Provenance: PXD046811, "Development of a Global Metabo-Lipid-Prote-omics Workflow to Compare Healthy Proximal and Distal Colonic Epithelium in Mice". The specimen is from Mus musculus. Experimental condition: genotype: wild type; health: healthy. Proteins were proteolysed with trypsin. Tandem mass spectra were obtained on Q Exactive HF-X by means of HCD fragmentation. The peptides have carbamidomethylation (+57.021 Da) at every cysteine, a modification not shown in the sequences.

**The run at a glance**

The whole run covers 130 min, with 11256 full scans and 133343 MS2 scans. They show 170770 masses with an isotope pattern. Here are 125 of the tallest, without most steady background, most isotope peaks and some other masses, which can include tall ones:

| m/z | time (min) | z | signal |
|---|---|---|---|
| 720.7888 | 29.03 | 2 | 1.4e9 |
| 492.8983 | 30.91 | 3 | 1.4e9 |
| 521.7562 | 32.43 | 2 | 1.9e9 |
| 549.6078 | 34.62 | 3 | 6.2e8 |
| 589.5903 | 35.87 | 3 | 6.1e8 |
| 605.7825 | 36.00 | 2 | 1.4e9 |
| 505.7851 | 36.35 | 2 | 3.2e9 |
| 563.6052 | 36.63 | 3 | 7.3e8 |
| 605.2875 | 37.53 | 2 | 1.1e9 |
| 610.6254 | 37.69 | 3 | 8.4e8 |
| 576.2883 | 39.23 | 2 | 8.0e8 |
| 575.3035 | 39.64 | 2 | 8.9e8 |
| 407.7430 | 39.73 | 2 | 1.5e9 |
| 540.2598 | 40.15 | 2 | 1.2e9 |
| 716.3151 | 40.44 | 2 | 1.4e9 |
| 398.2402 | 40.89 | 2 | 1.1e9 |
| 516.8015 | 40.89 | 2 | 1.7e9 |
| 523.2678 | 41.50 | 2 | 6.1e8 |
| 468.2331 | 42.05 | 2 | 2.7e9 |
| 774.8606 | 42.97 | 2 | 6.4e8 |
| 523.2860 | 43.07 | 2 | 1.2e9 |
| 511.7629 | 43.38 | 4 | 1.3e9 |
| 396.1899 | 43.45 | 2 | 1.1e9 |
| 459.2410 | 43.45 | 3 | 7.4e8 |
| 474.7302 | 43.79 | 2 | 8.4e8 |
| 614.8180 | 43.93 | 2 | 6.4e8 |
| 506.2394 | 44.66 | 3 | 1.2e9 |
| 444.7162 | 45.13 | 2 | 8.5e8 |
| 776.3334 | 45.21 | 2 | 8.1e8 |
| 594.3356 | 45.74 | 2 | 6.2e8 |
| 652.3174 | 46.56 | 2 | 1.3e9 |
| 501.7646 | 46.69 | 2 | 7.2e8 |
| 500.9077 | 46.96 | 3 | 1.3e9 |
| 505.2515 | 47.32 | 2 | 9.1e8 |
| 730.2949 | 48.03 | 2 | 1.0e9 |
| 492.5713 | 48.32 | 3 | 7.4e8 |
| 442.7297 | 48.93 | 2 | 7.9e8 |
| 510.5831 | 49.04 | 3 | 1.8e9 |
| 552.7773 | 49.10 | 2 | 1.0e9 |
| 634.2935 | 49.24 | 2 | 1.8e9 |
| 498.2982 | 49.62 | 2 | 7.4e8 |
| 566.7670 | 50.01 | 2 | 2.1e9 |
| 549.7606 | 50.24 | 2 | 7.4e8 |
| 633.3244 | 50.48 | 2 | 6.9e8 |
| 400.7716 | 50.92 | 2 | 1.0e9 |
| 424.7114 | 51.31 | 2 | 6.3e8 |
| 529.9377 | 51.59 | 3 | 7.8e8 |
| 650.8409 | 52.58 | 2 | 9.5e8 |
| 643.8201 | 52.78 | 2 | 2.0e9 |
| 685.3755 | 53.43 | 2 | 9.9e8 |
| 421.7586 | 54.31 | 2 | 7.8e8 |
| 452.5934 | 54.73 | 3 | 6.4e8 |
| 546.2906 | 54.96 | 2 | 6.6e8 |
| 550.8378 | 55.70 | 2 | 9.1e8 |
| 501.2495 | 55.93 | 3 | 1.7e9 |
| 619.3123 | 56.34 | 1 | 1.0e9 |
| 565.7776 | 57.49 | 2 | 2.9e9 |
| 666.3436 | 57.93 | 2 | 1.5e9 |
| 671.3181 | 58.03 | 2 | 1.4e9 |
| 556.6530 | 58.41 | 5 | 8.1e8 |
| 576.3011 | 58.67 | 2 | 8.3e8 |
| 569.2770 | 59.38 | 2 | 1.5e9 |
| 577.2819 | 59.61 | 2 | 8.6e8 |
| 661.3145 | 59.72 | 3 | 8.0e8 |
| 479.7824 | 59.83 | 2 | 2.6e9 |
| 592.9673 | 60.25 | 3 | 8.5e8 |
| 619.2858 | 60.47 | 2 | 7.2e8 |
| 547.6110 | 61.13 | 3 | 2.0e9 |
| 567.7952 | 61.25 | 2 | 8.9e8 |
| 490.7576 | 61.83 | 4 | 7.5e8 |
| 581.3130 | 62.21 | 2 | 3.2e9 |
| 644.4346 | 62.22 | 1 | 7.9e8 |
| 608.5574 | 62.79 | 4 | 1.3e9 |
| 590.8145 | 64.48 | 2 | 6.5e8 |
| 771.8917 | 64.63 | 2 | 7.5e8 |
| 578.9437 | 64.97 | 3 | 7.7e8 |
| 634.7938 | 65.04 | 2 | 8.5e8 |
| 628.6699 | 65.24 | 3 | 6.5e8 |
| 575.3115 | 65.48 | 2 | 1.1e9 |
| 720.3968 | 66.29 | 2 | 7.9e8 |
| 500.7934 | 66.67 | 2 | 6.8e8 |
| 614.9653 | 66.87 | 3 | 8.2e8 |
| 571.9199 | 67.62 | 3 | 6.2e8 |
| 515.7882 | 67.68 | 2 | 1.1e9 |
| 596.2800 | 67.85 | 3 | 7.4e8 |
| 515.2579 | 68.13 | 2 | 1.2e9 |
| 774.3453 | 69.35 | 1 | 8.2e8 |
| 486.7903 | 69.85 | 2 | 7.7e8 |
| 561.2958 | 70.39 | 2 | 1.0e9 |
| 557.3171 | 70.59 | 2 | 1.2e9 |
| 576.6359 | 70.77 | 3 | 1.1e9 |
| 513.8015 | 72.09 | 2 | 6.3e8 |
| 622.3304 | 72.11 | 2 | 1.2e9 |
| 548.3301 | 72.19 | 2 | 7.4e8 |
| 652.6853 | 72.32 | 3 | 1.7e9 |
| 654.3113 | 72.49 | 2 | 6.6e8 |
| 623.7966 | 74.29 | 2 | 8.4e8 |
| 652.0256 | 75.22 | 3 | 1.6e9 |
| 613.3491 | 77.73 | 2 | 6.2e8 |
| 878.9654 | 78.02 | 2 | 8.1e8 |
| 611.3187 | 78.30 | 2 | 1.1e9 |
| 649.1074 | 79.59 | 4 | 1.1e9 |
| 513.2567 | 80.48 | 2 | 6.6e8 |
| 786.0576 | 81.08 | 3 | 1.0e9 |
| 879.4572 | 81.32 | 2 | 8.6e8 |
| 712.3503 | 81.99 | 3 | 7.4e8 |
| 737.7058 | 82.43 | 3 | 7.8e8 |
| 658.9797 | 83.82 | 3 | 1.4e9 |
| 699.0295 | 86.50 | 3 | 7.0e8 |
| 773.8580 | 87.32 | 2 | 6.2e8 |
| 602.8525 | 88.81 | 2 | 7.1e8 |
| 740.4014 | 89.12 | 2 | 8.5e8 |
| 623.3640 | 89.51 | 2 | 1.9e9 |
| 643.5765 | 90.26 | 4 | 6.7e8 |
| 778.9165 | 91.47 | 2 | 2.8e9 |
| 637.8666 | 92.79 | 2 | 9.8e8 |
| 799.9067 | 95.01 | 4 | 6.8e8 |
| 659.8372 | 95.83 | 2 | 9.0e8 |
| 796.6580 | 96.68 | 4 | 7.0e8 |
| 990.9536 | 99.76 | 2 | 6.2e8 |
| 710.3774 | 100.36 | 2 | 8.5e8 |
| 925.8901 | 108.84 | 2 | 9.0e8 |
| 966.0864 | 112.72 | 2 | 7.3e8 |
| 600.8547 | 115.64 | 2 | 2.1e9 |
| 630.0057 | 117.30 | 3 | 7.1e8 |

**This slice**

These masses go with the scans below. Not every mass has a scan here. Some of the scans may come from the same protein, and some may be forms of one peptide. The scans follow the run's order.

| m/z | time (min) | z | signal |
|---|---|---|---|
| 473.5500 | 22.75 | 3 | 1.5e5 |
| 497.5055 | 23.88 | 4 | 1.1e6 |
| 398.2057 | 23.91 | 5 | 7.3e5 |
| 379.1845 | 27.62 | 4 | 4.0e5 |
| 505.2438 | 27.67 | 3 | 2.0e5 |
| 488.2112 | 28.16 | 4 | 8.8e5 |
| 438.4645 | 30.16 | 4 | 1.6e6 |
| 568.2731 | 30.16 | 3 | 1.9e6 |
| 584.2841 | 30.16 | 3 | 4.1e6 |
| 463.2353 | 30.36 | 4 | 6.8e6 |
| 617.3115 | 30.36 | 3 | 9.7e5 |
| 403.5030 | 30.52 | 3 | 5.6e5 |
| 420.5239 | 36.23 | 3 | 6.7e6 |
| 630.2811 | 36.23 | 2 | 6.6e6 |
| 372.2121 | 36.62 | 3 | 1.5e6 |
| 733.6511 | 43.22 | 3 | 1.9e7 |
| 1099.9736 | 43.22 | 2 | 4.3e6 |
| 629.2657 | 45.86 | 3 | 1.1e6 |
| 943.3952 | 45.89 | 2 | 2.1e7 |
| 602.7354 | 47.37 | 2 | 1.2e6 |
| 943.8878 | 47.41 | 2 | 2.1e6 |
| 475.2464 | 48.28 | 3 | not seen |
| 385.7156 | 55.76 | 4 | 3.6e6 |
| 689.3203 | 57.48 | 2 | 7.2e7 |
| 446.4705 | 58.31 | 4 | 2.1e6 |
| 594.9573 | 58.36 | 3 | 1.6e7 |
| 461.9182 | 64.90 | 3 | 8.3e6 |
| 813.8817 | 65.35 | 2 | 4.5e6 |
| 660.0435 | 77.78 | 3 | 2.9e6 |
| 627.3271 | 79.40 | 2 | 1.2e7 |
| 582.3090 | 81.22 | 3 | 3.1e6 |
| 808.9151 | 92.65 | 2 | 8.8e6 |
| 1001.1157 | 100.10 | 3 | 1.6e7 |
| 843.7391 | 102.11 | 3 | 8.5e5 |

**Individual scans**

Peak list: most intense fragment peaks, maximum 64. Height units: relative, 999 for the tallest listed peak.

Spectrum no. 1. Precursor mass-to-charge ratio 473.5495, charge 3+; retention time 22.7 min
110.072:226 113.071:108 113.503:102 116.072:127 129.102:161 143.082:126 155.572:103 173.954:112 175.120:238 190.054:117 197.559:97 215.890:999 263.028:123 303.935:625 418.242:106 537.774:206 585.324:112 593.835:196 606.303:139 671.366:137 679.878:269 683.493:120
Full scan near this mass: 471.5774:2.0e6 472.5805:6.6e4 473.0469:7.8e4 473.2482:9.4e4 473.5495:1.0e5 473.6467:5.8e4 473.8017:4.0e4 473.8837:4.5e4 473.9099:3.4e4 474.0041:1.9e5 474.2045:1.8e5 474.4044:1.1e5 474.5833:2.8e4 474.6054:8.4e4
Annotated peaks: nothing assigned
Likeliest peptide: no peptide assigned

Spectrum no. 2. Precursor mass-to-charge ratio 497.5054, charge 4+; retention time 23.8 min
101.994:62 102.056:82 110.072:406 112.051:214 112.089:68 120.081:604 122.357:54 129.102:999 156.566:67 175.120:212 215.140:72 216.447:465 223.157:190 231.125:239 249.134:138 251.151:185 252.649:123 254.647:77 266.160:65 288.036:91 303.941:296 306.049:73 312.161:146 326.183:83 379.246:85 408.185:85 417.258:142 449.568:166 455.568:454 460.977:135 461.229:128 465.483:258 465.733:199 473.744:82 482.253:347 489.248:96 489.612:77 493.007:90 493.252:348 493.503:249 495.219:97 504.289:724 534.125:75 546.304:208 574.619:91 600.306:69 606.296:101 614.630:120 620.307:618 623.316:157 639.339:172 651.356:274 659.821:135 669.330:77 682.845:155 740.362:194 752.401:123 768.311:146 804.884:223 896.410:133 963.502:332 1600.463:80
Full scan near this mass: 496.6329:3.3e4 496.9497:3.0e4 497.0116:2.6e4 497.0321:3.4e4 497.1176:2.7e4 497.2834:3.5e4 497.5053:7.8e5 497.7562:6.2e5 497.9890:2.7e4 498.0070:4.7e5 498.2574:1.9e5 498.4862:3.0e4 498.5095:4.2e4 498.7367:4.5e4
Annotated peaks:
102.056,imm. E
110.072,imm. H
112.089,imm. R-NH3
120.081,imm. F
175.120,y1
223.157,internal HI-CO
249.134,b2-NH3
251.151,internal HI
252.649,y4++
254.647,b4++
266.160,b2
312.161,b5++
326.183,y5++
379.246,b3
417.258,y3
455.568,y12+++
465.483,y16++++
465.733,y16++++ iso1
473.744,y8-NH3++
482.253,y8++
493.007,prec-H2O++++
493.252,prec-NH3++++
493.503,prec-NH3++++ iso1
495.219,internal HIED
504.289,y4
546.304,y9++
574.619,y15+++
620.307,y16+++
623.316,b5
639.339,y11++
651.356,y5
659.821,b12-H2O++
682.845,y12++
740.362,y13++
752.401,y6
804.884,y14++
896.410,b8
963.502,y8
Likeliest peptide: KHIEDSGEKPNTFSNKR - 0.99
Source protein: Secretogranin-1 (Chgb, P16014)

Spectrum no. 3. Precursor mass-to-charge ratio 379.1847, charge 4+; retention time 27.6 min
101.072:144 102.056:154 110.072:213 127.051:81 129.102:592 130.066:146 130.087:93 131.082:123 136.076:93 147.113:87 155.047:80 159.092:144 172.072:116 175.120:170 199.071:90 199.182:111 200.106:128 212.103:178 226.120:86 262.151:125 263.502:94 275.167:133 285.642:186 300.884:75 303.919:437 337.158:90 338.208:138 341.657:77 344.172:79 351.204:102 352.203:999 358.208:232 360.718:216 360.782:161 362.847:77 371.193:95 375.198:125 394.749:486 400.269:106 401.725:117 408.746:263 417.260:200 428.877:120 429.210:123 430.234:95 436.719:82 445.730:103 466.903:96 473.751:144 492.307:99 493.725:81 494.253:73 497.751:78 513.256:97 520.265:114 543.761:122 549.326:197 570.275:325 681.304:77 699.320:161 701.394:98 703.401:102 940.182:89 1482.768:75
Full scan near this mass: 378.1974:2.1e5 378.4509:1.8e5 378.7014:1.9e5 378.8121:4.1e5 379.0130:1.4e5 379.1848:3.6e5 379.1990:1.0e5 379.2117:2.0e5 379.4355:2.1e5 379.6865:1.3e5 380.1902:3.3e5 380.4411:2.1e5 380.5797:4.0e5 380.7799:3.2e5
Annotated peaks:
102.056,imm. E
110.072,imm. H
129.102,a2
159.092,imm. W
172.072,internal GGG
175.120,y1
200.106,y3++
262.151,y2
285.642,y6++
429.210,internal GNEK
493.725,y9++
513.256,y5
570.275,y6
681.304,y7-H2O
699.320,y7
Likeliest peptide: VGNEKWTEGGGHSR - 0.99
Source protein: Secretogranin-1 (Chgb, P16014)

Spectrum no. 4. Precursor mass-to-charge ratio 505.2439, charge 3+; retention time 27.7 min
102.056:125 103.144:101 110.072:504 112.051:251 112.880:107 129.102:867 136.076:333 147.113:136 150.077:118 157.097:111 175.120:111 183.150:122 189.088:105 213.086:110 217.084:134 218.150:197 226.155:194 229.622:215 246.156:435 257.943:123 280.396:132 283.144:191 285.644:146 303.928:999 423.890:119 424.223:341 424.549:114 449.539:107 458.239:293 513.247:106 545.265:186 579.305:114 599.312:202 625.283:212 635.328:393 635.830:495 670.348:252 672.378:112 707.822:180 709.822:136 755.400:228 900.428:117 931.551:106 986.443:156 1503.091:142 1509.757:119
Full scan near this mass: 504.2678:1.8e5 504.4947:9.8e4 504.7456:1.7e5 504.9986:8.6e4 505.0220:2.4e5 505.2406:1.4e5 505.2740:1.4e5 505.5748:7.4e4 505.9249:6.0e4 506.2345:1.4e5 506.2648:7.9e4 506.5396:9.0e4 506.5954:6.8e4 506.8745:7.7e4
The same neutral mass as scan 3, at another charge and at about the same time. The peaks in common include scan 3's y1, y5 and y6++.
Annotated peaks:
102.056,imm. E
110.072,imm. H
129.102,a2
157.097,b2
175.120,y1
285.644,y6++
513.247,y5
707.822,y13++
986.443,y9
Likeliest peptide: VGNEKWTEGGGHSR - 0.90
Source protein: Secretogranin-1 (Chgb, P16014)

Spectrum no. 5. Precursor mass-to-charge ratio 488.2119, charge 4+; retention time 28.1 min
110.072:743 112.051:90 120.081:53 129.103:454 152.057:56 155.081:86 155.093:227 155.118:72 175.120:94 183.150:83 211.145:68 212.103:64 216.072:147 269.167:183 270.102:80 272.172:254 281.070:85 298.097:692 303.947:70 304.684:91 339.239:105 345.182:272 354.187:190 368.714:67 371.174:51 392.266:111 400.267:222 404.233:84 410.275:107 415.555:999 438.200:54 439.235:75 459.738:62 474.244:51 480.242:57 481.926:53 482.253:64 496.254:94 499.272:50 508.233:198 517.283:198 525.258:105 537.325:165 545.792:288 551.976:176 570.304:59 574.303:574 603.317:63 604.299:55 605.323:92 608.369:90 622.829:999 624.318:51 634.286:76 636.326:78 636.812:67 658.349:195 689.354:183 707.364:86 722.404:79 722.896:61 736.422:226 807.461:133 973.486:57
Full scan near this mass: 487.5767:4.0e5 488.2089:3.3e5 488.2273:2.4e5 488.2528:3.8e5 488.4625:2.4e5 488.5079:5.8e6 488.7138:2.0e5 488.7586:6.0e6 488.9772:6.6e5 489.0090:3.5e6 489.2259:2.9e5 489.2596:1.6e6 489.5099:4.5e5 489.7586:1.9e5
Annotated peaks:
110.072,imm. H
175.120,y1
474.244,y5
634.286,y11++
Likeliest peptide: HGEETEEERSYEGANGR - 0.60
Source protein: Secretogranin-1 (Chgb, P16014), if the peptide is right
Probably mixed in: HCPLKAPGGPEAGAAHKPR [z=4] - y2 272.172, b2 298.097, y3 400.267, b4 508.233, y4 537.325, b5 636.326, b6 707.364, y7 736.422, y8 807.461

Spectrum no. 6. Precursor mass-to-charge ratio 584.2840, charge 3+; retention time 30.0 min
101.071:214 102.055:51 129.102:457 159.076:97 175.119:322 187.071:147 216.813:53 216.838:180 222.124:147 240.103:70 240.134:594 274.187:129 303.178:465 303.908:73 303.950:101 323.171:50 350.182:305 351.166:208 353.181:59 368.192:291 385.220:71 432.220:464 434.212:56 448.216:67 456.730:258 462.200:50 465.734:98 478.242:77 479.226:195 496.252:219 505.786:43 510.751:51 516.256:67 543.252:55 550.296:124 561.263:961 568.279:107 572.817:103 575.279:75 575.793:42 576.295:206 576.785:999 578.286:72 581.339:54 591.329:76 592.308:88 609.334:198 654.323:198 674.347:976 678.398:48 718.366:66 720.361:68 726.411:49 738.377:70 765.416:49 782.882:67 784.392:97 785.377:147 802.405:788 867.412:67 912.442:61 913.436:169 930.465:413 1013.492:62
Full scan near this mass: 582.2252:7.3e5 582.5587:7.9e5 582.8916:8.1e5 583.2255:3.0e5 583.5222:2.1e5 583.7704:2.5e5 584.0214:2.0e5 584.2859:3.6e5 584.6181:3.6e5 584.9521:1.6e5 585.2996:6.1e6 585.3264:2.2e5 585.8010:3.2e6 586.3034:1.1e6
Annotated peaks:
101.071,imm. Q
102.055,imm. E
159.076,a2
175.119,y1
187.071,b2
274.187,y2
385.220,y3-H2O
550.296,y4
578.286,prec-H2O+++
654.323,y11++
678.398,y5
718.366,y12++
765.416,y6
782.882,y13++
Likeliest peptide: GEEKGENQNSKFEVR - 0.90
Source protein: Secretogranin-1 (Chgb, P16014)

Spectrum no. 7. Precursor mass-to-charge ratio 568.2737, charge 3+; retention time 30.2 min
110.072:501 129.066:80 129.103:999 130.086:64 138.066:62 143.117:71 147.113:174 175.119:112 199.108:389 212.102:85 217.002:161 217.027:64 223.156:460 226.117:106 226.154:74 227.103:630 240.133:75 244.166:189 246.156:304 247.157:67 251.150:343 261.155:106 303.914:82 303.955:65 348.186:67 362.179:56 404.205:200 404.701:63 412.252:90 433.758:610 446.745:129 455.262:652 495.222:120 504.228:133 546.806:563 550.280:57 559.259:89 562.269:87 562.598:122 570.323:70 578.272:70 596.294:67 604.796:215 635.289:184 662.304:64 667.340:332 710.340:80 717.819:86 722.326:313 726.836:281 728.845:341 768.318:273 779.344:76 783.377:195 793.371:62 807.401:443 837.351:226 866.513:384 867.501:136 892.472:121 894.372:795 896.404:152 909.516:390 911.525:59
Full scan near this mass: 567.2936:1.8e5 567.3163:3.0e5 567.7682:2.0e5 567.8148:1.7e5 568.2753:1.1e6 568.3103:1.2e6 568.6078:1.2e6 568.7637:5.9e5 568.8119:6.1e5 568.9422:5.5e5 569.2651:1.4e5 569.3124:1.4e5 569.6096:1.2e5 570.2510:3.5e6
Annotated peaks:
110.072,imm. H
129.103,y1-H2O
130.086,y1-NH3
147.113,y1
223.156,a2
251.150,b2
261.155,y2
348.186,y3
362.179,b3-H2O
404.205,y7++
495.222,b4
562.269,prec-H2O+++
562.598,prec-NH3+++
596.294,y5
604.796,y11++
662.304,y12++
710.340,y6
717.819,y13-H2O++
726.836,y13++
768.318,b7
783.377,y14++
807.401,y7
896.404,b8
Likeliest peptide: HIEDSGEKPNTFSNK - 0.99
Source protein: Secretogranin-1 (Chgb, P16014)
Probably mixed in: AGIGDSGCTAAR [z=2] - b2 129.066, y1 175.119, y2 246.156, y5 578.272, y6 635.289, y7 722.326, y8 837.351, y9 894.372

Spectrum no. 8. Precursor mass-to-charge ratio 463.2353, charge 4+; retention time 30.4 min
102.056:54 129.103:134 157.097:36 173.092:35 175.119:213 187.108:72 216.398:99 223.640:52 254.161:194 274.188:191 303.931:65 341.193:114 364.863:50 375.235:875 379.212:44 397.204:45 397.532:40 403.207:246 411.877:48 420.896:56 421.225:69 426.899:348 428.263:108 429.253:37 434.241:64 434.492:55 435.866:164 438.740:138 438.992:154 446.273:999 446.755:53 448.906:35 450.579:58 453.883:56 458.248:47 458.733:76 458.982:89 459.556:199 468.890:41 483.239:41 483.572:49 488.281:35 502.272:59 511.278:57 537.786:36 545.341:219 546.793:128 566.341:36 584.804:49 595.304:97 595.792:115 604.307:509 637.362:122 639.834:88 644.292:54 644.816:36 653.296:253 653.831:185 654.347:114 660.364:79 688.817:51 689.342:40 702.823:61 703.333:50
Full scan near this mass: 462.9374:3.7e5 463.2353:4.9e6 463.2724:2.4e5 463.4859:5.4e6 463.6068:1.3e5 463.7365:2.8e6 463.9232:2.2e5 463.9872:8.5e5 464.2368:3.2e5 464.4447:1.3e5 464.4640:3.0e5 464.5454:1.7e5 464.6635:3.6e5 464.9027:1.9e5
Annotated peaks:
102.056,imm. E
173.092,internal AT
175.119,y1
223.640,y4++
254.161,b2
274.188,y2
341.193,b3
375.235,y3
428.263,y4-H2O
435.866,b11+++
438.740,prec-H3PO4++++
438.992,prec-H3PO4++++ iso1
446.273,y4
446.755,b8-H3PO4++
458.733,prec-H2O++++
458.982,prec-NH3++++
468.890,b12+++
511.278,b9-H3PO4++
545.341,y5
546.793,b10-H3PO4++
566.341,b5
604.307,b11-H3PO4++
644.292,b11-H2O++
653.296,b11++
660.364,y6
702.823,b12++
Likeliest peptide: RPSPKES[+79.9663]KEADVATVR - 0.90
Source protein: Secretogranin-1 (Chgb, P16014)

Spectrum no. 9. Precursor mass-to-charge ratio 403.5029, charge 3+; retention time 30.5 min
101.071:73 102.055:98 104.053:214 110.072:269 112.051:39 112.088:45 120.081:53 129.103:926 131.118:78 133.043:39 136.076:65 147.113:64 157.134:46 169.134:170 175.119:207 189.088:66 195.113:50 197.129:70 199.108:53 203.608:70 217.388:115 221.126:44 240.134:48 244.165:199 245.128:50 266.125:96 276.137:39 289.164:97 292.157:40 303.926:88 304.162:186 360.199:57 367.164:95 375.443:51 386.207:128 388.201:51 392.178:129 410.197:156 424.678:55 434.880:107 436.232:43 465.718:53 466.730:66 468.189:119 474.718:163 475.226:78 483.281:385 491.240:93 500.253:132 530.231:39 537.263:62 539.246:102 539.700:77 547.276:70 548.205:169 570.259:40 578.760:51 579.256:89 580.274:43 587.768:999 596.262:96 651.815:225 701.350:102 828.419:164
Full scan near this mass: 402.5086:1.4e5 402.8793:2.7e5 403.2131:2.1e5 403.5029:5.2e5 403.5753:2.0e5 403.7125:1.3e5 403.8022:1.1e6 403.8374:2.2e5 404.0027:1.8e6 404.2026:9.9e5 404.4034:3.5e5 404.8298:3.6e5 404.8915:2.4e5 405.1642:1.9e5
Annotated peaks:
110.072,imm. H
112.088,imm. R-NH3
120.081,imm. F
133.043,imm. C(cam)
175.119,y1
289.164,y2
367.164,y5++
424.678,y6++
436.232,y3
468.189,y7++
539.700,y8-NH3++
548.205,y8++
596.262,y4
Likeliest peptide: LCSDHCFNR - 0.99
Source protein: Zinc finger MYM-type protein 2 (Zmym2, Q9CU65)

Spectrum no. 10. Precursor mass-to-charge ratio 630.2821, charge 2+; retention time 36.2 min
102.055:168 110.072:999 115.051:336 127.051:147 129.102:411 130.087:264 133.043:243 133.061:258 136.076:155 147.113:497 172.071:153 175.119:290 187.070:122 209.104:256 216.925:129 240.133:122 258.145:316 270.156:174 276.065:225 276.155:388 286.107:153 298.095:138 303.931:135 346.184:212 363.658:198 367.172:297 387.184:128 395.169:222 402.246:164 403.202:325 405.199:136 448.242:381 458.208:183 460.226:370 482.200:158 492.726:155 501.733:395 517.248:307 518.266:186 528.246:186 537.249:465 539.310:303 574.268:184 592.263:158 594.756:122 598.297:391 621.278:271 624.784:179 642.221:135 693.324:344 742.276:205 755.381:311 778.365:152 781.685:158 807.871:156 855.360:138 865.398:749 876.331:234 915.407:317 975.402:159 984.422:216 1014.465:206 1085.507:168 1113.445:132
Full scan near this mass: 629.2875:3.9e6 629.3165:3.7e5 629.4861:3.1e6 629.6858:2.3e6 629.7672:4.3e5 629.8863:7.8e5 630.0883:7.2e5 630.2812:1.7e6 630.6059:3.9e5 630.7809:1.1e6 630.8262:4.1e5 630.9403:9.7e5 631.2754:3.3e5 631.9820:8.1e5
Annotated peaks:
102.055,imm. E
110.072,imm. H
129.102,y1-H2O
130.087,y1-NH3
147.113,y1
187.070,b2
209.104,internal AH
258.145,y2-H2O
276.155,y2
367.172,a4
387.184,y3-H2O
395.169,b4
405.199,y3
482.200,b5
492.726,y8-H2O++
501.733,y8++
528.246,y9-H2O++
537.249,y9++
594.756,y10++
621.278,prec-H2O++
742.276,b7
778.365,y6
855.360,b8
865.398,y7
984.422,b9
1113.445,b10
Likeliest peptide: ADAHSMELEEK - 0.99
Source protein: Secretogranin-1 (Chgb, P16014)

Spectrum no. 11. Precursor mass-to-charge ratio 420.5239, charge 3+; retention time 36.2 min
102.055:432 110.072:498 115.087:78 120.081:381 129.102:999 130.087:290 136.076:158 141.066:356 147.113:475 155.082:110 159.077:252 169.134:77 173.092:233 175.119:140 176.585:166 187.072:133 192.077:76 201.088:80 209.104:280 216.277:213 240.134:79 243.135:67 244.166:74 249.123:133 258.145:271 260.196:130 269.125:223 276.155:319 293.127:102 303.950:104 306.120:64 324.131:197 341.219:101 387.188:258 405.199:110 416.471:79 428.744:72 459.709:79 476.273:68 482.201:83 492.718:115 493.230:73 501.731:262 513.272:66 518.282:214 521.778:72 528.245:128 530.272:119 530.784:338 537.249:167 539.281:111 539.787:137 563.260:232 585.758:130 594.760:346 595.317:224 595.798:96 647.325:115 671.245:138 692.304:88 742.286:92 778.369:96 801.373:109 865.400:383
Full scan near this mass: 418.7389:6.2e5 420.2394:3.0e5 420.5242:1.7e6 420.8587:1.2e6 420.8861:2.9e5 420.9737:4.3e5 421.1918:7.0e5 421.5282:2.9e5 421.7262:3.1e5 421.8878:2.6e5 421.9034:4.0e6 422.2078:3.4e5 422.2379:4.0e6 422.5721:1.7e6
The same neutral mass as scan 10, in a different charge state and at about the same time. Shared peaks include scan 10's y1, y2, y3, y6, y7, y8++, y9++ and y10++.
Annotated peaks:
102.055,imm. E
110.072,imm. H
129.102,y1-H2O
130.087,y1-NH3
147.113,y1
159.077,a2
187.072,b2
258.145,y2-H2O
276.155,y2
324.131,internal DAH
387.188,y3-H2O
405.199,y3
482.201,b5
501.731,y8++
518.282,y4
528.245,y9-H2O++
537.249,y9++
585.758,y10-H2O++
594.760,y10++
647.325,y5
742.286,b7
778.369,y6
865.400,y7
Likeliest peptide: ADAHSMELEEK - 0.99
Source protein: Secretogranin-1 (Chgb, P16014)

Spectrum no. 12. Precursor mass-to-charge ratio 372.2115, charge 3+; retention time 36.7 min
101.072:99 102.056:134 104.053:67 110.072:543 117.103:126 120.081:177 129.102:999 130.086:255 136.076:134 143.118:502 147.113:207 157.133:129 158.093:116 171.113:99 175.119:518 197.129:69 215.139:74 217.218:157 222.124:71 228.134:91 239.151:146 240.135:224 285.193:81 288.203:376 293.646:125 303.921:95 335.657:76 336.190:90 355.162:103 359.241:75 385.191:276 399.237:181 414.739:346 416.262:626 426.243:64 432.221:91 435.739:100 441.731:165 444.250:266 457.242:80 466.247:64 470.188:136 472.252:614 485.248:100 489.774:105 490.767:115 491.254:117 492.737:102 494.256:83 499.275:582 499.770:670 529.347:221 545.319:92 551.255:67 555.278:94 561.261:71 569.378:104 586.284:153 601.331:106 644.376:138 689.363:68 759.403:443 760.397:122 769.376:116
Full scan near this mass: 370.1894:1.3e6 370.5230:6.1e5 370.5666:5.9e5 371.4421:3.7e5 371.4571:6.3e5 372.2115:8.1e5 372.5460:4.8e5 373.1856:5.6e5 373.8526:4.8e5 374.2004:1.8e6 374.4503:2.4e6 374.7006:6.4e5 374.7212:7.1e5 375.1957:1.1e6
Annotated peaks:
101.072,imm. Q
158.093,y1-NH3
175.119,y1
228.134,b2
288.203,y2
293.646,b5++
399.237,y3-NH3
416.262,y3
435.739,y7-NH3++
444.250,y7++
499.275,y8-H2O++
499.770,y8-NH3++
529.347,y4
586.284,b5
644.376,y5
759.403,y6
Likeliest peptide: VQKDDIQIR - 0.99
Source protein: Nuclear factor NF-kappa-B p105 subunit (Nfkb1, P25799)

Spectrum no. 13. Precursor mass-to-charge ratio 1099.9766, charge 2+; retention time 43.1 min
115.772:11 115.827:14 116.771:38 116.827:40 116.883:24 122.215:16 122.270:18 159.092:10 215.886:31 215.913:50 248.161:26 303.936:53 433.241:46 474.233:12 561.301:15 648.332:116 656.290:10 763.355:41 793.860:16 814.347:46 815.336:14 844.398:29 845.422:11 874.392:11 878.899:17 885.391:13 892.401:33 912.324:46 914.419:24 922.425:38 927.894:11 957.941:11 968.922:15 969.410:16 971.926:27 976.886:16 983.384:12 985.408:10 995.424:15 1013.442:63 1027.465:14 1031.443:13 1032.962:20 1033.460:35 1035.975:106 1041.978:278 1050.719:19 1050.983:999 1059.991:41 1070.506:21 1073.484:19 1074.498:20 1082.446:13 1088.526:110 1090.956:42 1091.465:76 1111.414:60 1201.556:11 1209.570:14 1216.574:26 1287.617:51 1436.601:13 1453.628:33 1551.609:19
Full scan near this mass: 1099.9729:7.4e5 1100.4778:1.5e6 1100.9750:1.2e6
Annotated peaks:
159.092,imm. W
248.161,y2
433.241,y4
561.301,y5
648.332,y6
656.290,internal PVEDSQ
763.355,y7
814.347,b7-H3PO4
844.398,y16++
874.392,y8-H2O
878.899,y17-H3PO4++
885.391,b8-H3PO4
892.401,y8
912.324,b7
922.425,y18-H3PO4++
927.894,y17++
957.941,y19-H3PO4++
1013.442,b10-H3PO4
1050.983,prec-H3PO4++
1070.506,y10-H2O
1088.526,y10
1090.956,prec-H2O++
1091.465,prec-NH3++
1111.414,b10
1209.570,b12-H3PO4
1216.574,y12
1287.617,y13
1436.601,b13
1453.628,b14-H3PO4
1551.609,b14
Likeliest peptide: WASS[+79.9663]REDAGAPVEDSQGQTK - 0.85 / WAS[+79.9663]SREDAGAPVEDSQGQTK - 0.10
The site of the modification is ambiguous.
Source protein: Secretogranin-1 (Chgb, P16014)

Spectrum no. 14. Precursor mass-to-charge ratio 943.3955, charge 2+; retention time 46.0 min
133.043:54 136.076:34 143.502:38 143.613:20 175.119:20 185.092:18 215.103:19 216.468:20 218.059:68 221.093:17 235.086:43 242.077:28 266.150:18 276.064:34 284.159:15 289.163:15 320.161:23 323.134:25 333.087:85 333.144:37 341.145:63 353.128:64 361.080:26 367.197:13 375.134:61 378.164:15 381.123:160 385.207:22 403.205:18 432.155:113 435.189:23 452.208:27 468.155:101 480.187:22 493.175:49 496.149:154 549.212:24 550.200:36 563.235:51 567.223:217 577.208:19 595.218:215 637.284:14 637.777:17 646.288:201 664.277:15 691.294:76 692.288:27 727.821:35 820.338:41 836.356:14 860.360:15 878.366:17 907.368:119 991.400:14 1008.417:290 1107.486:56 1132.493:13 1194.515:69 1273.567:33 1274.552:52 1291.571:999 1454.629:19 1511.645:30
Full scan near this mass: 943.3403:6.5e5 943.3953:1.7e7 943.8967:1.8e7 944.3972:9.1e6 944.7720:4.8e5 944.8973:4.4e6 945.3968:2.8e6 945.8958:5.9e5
Annotated peaks:
133.043,imm. C(cam)
136.076,imm. Y
175.119,y1
185.092,internal PS
215.103,b2
218.059,internal CG
221.093,internal GY
266.150,internal PSV-H2O
276.064,internal DC
284.159,internal PSV
289.163,y2
333.087,internal DCG
375.134,b3
381.123,internal CGY
385.207,internal PSVT
403.205,y3
432.155,b4
496.149,internal DCGY
563.235,y4
567.223,a5
577.208,b5-H2O
595.218,b5
637.284,y11-H2O++
637.777,y11-NH3++
646.288,y11++
691.294,y5
727.821,y12++
820.338,y6
860.360,b8-H2O
878.366,b8
907.368,y7
1008.417,y8
1107.486,y9
1194.515,y10
1273.567,y11-H2O
1274.552,y11-NH3
1291.571,y11
1454.629,y12
1511.645,y13
Likeliest peptide: VDCGYPSVTSEQCNNR - 0.99
Source protein: Trefoil factor 3 (Tff3, Q62395)

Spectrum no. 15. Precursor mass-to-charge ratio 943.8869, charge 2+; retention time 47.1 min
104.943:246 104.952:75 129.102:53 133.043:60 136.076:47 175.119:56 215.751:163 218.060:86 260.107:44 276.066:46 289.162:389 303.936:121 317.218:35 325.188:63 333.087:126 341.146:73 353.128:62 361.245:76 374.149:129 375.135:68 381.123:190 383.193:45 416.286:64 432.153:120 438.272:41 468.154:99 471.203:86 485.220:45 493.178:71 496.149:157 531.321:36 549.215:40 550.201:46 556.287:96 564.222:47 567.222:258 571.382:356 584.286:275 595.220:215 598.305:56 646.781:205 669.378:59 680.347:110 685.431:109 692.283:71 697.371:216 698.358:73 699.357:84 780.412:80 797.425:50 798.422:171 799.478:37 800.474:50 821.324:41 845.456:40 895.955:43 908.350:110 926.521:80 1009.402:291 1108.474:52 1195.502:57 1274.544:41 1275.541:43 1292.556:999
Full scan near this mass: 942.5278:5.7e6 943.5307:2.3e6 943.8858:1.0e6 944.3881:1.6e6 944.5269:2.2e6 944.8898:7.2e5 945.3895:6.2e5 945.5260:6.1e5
Compared with scan 14, this peptide measures about 0.98 Da heavier. Recurring here: that scan's b3, b4, b5, y1 and y2. Moved by the same mass: scan 14's y4 to 564.222, y6 to 821.324, y7 to 908.350, y8 to 1009.402, y9 to 1108.474.
Annotated peaks:
133.043,imm. C(cam)
136.076,imm. Y
175.119,y1
289.162,y2
333.087,internal DCG
375.135,b3
381.123,internal CGY
432.153,b4
496.149,internal DCGY
564.222,y4
567.222,a5
595.220,b5
646.781,y11++
821.324,y6
908.350,y7
1009.402,y8
1108.474,y9
1195.502,b11
1274.544,y11-H2O
1275.541,y11-NH3
1292.556,y11
Likeliest peptide: VDCGYPSVTSEQCN[+0.9840]NR - 0.98
Source protein: Trefoil factor 3 (Tff3, Q62395)

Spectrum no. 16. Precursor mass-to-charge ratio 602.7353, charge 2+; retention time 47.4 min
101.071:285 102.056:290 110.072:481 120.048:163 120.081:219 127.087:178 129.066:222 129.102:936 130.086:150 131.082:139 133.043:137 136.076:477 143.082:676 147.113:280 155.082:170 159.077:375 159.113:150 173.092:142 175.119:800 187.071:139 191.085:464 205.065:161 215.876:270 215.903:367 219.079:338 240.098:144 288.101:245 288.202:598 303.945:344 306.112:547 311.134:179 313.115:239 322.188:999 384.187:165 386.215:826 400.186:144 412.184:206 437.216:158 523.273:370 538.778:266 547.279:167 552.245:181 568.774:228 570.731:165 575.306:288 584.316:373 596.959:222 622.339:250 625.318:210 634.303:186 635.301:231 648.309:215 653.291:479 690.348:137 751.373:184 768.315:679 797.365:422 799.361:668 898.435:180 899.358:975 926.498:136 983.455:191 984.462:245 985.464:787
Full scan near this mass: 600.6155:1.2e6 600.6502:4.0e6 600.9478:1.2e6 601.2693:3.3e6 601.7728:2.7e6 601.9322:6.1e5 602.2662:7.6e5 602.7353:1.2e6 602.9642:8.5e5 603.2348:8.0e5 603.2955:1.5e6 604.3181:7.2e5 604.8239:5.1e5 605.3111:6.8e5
Annotated peaks:
120.081,imm. F
131.082,a2
159.077,b2
175.119,y1
288.101,b3-H2O
306.112,b3
322.188,y2
437.216,y3
552.245,y4
653.291,y5
768.315,y6
899.358,y7
Likeliest peptide: TGM[+15.9949]MDTDDFR - 0.99
Source protein: F-actin cross-linking protein (Actn1, A1BN54)

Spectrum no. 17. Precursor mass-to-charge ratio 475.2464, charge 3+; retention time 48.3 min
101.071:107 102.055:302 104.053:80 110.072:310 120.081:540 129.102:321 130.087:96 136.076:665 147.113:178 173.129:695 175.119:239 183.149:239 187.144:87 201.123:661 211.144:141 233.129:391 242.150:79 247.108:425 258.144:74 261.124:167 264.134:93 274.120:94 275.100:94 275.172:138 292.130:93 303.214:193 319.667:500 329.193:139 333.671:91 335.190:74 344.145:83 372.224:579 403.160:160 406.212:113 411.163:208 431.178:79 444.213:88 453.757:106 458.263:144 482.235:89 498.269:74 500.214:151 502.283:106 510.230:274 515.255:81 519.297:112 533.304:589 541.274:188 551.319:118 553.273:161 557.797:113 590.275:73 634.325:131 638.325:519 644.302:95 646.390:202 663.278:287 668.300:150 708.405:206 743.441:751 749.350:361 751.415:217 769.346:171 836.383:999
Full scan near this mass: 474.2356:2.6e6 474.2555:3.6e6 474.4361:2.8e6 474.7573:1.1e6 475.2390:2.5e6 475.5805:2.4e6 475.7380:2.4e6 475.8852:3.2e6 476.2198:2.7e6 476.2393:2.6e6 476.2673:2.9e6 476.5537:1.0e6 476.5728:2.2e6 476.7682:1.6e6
Annotated peaks:
101.071,a1
102.055,imm. E
136.076,imm. Y
175.119,y1
264.134,a2
274.120,b2-H2O
275.100,b2-NH3
292.130,b2
303.214,y2
335.190,y8+++
372.224,y6++
403.160,b3-H2O
453.757,y7++
500.214,b4-H2O
502.283,y8++
533.304,y4
557.797,y9-H2O++
646.390,y5
663.278,b5-H2O
743.441,y6
Likeliest peptide: QYEPYPITEKR - 0.99
Source protein: Secretogranin-1 (Chgb, P16014)
Probably mixed in: HSDAVFTDNYTR [z=3] - b4 411.163, b5 510.230, y4 553.273, y5 668.300, y6 769.346

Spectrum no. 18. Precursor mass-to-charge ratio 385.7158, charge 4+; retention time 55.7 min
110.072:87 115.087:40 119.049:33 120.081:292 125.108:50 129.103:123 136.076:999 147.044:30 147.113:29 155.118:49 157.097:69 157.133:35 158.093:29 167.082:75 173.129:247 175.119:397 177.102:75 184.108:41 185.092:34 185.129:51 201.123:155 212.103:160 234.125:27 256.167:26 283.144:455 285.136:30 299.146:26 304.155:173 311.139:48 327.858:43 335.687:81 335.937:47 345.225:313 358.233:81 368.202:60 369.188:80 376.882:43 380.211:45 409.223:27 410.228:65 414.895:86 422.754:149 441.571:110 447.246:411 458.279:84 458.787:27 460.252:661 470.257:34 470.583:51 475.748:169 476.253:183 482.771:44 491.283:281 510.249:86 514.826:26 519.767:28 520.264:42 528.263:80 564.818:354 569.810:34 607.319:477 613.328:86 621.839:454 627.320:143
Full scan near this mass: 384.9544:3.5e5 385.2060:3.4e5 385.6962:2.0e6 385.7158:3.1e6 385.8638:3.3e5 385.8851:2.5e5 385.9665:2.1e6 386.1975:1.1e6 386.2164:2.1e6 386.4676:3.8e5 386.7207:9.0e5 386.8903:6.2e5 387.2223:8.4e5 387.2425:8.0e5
Annotated peaks:
110.072,imm. H
120.081,imm. F
158.093,y1-NH3
173.129,a2
175.119,y1
201.123,b2
327.858,y8+++
335.687,y11++++
335.937,y11++++ iso1
358.233,y6++
376.882,y9+++
414.895,y10+++
422.754,y7++
447.246,y11+++
476.253,y12+++
482.771,y8-NH3++
491.283,y8++
564.818,y9++
613.328,y10-NH3++
621.839,y10++
Likeliest peptide: LSPNFHEAVTLRR - 0.99
Source protein: Prostaglandin reductase-3 (Ptgr3, Q8BGC4)

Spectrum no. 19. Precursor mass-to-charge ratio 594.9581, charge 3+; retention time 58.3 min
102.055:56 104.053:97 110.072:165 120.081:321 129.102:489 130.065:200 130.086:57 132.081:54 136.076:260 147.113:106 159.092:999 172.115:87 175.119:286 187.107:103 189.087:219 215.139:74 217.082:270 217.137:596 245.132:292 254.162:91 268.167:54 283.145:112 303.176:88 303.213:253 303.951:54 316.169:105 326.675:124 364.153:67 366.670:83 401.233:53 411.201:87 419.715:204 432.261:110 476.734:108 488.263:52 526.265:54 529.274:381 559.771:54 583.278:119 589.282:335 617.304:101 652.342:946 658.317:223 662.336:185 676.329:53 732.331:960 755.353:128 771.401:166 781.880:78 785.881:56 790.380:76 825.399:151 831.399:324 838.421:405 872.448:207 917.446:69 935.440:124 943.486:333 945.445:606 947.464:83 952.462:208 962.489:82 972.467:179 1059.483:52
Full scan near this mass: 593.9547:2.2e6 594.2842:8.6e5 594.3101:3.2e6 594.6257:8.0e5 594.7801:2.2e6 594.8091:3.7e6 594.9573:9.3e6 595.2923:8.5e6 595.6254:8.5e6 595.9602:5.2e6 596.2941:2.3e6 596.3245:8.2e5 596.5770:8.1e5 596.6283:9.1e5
Annotated peaks:
102.055,imm. E
120.081,imm. F
136.076,imm. Y
159.092,imm. W
175.119,y1
254.162,b2
303.213,y2
326.675,y5++
366.670,b6++
401.233,b3
411.201,y6-NH3++
419.715,y6++
432.261,y3
476.734,y7++
488.263,b4
526.265,y8++
589.282,prec-NH3+++
617.304,b5
652.342,y5
732.331,b6
831.399,b7
838.421,y6
917.446,a8
935.440,y7-NH3
945.445,b8
952.462,y7
Likeliest peptide: RPFSEDVNWGYEKR - 0.99
Source protein: Secretogranin-1 (Chgb, P16014)
Probably mixed in: SEFYADEISK [z=2] - y1 147.113, b2 217.082, b3 364.153, y6 662.336, y7 825.399, y8 972.467

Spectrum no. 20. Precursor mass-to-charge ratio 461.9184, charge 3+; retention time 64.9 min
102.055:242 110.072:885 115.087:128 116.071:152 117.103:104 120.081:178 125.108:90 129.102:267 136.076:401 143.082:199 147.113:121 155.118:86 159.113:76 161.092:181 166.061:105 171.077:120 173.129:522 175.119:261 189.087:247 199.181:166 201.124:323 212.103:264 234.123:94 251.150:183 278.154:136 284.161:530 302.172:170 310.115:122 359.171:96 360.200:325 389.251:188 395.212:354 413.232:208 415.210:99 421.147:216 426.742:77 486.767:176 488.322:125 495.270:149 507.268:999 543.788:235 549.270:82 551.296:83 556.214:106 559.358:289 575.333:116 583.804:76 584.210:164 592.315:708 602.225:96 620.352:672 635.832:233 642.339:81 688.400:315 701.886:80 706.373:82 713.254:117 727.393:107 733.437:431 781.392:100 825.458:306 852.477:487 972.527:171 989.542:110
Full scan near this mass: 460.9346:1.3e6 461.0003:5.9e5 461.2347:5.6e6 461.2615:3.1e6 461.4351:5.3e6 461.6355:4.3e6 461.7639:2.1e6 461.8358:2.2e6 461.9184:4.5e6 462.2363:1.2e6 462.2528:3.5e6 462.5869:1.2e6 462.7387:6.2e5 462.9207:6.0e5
Relative to scan 18, the neutral mass is about 156.10 Da lighter. Shared peaks include scan 18's b2 and y1. Moved by the same mass, divided by the ion's charge: scan 18's y8++ to 413.232 (y7++ here), y9++ to 486.767 (y8++ here), y10++ to 543.788 (y9++ here), y11+++ to 395.212 (y10+++ here).
Annotated peaks:
102.055,imm. E
110.072,imm. H
120.081,imm. F
173.129,a2
175.119,y1
201.124,b2
359.171,internal PNF
389.251,y3
395.212,y10+++
413.232,y7++
486.767,y8++
488.322,y4
543.788,y9++
559.358,y5
583.804,y10-NH3++
592.315,y10++
635.832,y11++
688.400,y6
825.458,y7
972.527,y8
Likeliest peptide: LSPNFHEAVTLR - 0.99
Source protein: Prostaglandin reductase-3 (Ptgr3, Q8BGC4)
Probably mixed in: VQGHDYEAGGSVIHPLNLHMK [z=5] - y1 147.113, y2 278.154, y3 415.210, y5 642.339, y7 852.477, y8 989.542

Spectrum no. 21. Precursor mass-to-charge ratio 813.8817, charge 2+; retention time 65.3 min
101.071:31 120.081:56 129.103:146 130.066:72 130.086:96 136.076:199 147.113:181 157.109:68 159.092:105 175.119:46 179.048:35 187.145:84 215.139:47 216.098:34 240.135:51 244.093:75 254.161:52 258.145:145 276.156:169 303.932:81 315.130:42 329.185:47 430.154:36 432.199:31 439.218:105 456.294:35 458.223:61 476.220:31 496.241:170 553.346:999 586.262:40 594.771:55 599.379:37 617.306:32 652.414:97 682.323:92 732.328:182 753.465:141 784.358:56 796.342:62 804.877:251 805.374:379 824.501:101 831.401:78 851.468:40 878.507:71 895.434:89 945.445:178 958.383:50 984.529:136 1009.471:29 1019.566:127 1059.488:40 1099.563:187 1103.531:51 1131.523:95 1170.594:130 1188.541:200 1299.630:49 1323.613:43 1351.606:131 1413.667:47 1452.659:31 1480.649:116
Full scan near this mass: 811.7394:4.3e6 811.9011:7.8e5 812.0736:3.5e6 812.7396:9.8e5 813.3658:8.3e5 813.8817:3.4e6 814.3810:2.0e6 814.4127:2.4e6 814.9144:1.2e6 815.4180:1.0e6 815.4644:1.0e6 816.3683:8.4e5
Compared with scan 19, this peptide measures about 156.10 Da lighter. The peaks in common include scan 19's b2, b5, b6, b7 and b8. Shifted by that mass: that scan's y2 to 147.113 (y1 here), y3 to 276.156 (y2 here), y5 to 496.241 (y4 here), y6 to 682.323 (y5 here).
Annotated peaks:
120.081,imm. F
129.103,y1-H2O
130.086,y1-NH3
136.076,imm. Y
147.113,y1
159.092,imm. W
254.161,b2
258.145,y2-H2O
276.156,y2
439.218,y3
496.241,y4
586.262,b10-NH3++
594.771,b10++
617.306,b5
682.323,y5
732.328,b6
804.877,prec-H2O++
805.374,prec-NH3++
831.401,b7
895.434,y7
945.445,b8
1103.531,a9
1131.523,b9
1188.541,b10
1323.613,a11
1351.606,b11
1452.659,y12-H2O
1480.649,b12
Likeliest peptide: RPFSEDVNWGYEK - 0.99
Source protein: Secretogranin-1 (Chgb, P16014)

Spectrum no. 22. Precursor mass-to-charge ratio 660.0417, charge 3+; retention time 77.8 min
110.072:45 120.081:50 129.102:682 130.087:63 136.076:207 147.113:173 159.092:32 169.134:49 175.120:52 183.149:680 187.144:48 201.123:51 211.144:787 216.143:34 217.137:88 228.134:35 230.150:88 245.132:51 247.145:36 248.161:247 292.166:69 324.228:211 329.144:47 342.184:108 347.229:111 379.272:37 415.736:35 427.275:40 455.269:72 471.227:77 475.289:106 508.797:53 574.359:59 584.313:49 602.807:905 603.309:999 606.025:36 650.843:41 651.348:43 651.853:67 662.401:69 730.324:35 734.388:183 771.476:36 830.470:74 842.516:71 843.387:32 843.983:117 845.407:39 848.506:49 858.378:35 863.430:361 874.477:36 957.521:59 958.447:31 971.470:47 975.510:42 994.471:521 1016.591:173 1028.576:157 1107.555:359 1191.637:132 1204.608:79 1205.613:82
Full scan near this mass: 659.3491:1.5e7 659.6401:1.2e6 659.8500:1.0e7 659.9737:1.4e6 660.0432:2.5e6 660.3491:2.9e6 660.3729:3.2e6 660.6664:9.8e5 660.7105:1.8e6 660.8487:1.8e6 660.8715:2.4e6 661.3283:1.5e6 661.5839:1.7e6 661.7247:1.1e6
Annotated peaks:
120.081,imm. F
136.076,imm. Y
175.120,y1
292.166,b2
508.797,y9++
662.401,y5
843.983,y15++
848.506,y7
1016.591,y9
Likeliest peptide: YKDVNITKPASVFVQLR - 0.90
Source protein: Nuclear factor NF-kappa-B p105 subunit (Nfkb1, P25799)
Probably mixed in: LPLMECVQVTK [z=2] - y1 147.113, b2 211.144, y2 248.161, b3 324.228, y3 347.229, b4 455.269, y4 475.289, y5 574.359, b5 584.313, y6 734.388, y7 863.430, b8 971.470, y8 994.471, y9 1107.555, y10 1204.608

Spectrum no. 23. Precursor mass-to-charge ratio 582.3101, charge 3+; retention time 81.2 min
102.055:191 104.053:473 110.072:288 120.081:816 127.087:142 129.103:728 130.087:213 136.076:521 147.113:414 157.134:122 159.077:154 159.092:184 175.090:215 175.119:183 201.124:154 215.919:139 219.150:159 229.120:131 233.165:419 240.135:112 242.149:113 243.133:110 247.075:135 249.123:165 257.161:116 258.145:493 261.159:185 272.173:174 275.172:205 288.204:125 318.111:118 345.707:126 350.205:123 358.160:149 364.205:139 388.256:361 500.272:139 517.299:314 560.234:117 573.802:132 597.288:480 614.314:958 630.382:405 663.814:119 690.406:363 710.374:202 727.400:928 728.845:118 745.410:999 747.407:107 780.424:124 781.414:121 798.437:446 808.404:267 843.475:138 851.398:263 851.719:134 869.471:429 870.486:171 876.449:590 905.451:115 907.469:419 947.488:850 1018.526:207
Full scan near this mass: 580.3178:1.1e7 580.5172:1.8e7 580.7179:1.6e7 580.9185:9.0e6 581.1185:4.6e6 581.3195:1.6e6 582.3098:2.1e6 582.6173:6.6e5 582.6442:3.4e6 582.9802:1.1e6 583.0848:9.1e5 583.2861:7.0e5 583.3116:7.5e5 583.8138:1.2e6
Annotated peaks:
102.055,imm. E
104.053,imm. M
129.103,y1-H2O
130.087,y1-NH3
147.113,y1
201.124,internal DL-CO
229.120,internal DL
240.135,b2-H2O
242.149,internal LQ
243.133,internal EL
247.075,internal MD
257.161,y2-H2O
258.145,b2
275.172,y2
318.111,internal AMD
358.160,internal DLE
364.205,b6++
388.256,y3
500.272,b4
517.299,y4
597.288,b5-NH3
614.314,b5
630.382,y5
710.374,b6-NH3
727.400,b6
745.410,y6
780.424,b7-H2O
781.414,b7-NH3
798.437,b7
869.471,b8
876.449,y7
947.488,y8
1018.526,y9
Likeliest peptide: KELENLAAMDLELQK - 0.99
Source protein: Secretogranin-1 (Chgb, P16014)

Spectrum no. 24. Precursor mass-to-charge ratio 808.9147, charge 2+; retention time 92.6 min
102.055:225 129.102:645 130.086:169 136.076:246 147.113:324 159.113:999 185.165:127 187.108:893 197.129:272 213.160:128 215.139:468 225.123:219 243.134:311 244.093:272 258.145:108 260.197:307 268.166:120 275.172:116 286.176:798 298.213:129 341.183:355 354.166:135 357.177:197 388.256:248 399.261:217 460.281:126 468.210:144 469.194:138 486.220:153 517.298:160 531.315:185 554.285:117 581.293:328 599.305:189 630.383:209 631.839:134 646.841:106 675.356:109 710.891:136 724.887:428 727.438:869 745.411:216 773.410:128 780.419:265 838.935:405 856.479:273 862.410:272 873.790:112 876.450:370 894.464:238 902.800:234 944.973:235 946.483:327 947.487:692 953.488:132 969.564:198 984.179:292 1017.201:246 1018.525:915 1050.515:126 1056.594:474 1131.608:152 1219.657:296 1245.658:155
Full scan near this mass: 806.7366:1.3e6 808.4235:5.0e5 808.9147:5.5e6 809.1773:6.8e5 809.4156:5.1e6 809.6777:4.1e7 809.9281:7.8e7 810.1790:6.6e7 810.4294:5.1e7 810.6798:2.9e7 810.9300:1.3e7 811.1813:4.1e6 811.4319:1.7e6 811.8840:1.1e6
Compared with scan 23, the neutral mass is about 128.09 Da lighter. Shared peaks include that scan's y2, y3, y4, y5, y6, y7, y8 and y9. Shifted by that mass: that scan's b5 to 486.220 (b4 here), b6 to 599.305 (b5 here).
Annotated peaks:
102.055,a1
129.102,y1-H2O
130.086,y1-NH3
147.113,y1
215.139,a2
225.123,b2-H2O
243.134,b2
258.145,y2-NH3
275.172,y2
354.166,b3-H2O
357.177,internal LEN
388.256,y3
468.210,b4-H2O
469.194,b4-NH3
486.220,b4
517.298,y4
581.293,b5-H2O
599.305,b5
630.383,y5
745.411,y6
876.450,y7
947.487,y8
1018.525,y9
1131.608,y10
1245.658,y11
Likeliest peptide: ELENLAAMDLELQK - 0.99
Source protein: Secretogranin-1 (Chgb, P16014)
Probably mixed in: SVVLMSHLGRPDGVPMPDKYSLEPVAAELK [z=4] - b2 187.108, y2 260.197, b3 286.176, b4 399.261, y5 531.315, y7 727.438, y8 856.479, y9 969.564, y10 1056.594, y11 1219.657

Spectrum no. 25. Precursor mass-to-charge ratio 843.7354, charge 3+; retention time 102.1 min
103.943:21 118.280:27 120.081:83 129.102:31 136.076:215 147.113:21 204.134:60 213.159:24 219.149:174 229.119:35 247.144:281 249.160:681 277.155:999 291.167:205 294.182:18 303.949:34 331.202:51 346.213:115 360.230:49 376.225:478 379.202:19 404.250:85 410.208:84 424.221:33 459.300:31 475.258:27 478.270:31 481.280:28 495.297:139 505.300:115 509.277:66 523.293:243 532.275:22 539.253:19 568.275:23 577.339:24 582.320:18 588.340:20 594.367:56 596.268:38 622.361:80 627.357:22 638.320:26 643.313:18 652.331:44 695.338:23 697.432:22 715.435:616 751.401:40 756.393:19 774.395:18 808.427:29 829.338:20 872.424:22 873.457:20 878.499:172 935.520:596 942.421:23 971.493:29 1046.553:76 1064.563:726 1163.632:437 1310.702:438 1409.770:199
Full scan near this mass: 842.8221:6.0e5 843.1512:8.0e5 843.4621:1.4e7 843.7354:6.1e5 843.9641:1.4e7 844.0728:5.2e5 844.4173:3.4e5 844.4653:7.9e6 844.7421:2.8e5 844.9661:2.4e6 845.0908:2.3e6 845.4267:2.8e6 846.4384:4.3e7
Annotated peaks: nothing assigned
Likeliest peptide: unidentified
Part of the spectrum fits: YIVFVEGYPLTISGK [z=2] - y1 147.113, y2 204.134, b2 277.155, y3 291.167, b3 376.225, y4 404.250, y5 505.300, b4 523.293, b5 622.361, y7 715.435, b6 751.401, b7 808.427, y8 878.499, y9 935.520, b8 971.493, y10 1064.563, y11 1163.632, y12 1310.702, y13 1409.770

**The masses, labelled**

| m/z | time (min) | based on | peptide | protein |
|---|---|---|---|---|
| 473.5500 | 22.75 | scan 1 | not assigned | - |
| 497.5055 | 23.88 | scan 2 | KHIEDSGEKPNTFSNKR | Chgb |
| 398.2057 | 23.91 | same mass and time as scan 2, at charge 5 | KHIEDSGEKPNTFSNKR | Chgb |
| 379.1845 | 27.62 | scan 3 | VGNEKWTEGGGHSR | Chgb |
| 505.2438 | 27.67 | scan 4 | VGNEKWTEGGGHSR | Chgb |
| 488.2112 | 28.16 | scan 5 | HGEETEEERSYEGANGR (uncertain) | Chgb, if the peptide is right |
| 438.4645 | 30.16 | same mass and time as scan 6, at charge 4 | GEEKGENQNSKFEVR | Chgb |
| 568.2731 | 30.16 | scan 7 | HIEDSGEKPNTFSNK | Chgb |
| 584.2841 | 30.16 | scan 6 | GEEKGENQNSKFEVR | Chgb |
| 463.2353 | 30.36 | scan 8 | RPSPKES[+79.9663]KEADVATVR | Chgb |
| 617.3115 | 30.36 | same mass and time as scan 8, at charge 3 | RPSPKES[+79.9663]KEADVATVR | Chgb |
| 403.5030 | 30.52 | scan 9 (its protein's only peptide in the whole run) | LCSDHCFNR | Zmym2 (rests on one peptide) |
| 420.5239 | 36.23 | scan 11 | ADAHSMELEEK | Chgb |
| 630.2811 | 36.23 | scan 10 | ADAHSMELEEK | Chgb |
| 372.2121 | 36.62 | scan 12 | VQKDDIQIR | Nfkb1 |
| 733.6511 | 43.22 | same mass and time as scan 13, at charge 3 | WASS[+79.9663]REDAGAPVEDSQGQTK (site uncertain) | Chgb |
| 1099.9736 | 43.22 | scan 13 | WASS[+79.9663]REDAGAPVEDSQGQTK (site uncertain) | Chgb |
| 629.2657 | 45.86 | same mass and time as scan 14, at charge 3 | VDCGYPSVTSEQCNNR | Tff3 |
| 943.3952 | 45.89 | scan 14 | VDCGYPSVTSEQCNNR | Tff3 |
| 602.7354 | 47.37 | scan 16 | TGM[+15.9949]MDTDDFR | Actn1 |
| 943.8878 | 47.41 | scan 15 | VDCGYPSVTSEQCN[+0.9840]NR | Tff3 |
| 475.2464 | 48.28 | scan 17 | QYEPYPITEKR | Chgb |
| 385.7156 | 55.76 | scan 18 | LSPNFHEAVTLRR | Ptgr3 |
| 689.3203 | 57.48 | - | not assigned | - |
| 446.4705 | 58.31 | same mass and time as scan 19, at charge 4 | RPFSEDVNWGYEKR | Chgb |
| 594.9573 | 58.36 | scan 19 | RPFSEDVNWGYEKR | Chgb |
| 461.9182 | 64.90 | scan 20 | LSPNFHEAVTLR | Ptgr3 |
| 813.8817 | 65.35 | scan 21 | RPFSEDVNWGYEK | Chgb |
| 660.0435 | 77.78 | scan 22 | YKDVNITKPASVFVQLR | Nfkb1 |
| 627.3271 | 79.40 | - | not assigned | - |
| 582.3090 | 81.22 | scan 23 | KELENLAAMDLELQK | Chgb |
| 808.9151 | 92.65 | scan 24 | ELENLAAMDLELQK | Chgb |
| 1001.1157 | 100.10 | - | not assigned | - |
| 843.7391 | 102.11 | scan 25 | not assigned | - |

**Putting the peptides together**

- Scans 2, 3, 4, 6, 7, 8, 10, 11, 13, 17, 19, 21, 23 and 24: 12 peptides of Secretogranin-1 (Chgb, P16014). These scans cover residues 70-84, 97-130, 185-201, 216-226, 312-327, 503-513, 574-587 and 654-668 of its 677 residues. Scan 5 may belong here too.
- Scans 12 and 22: 2 peptides of Nuclear factor NF-kappa-B p105 subunit (Nfkb1, P25799). These scans cover residues 273-281 and 316-332 of its 971 residues.
- Scans 18 and 20: 2 peptides of Prostaglandin reductase-3 (Ptgr3, Q8BGC4). These scans cover residues 41-53 of its 377 residues.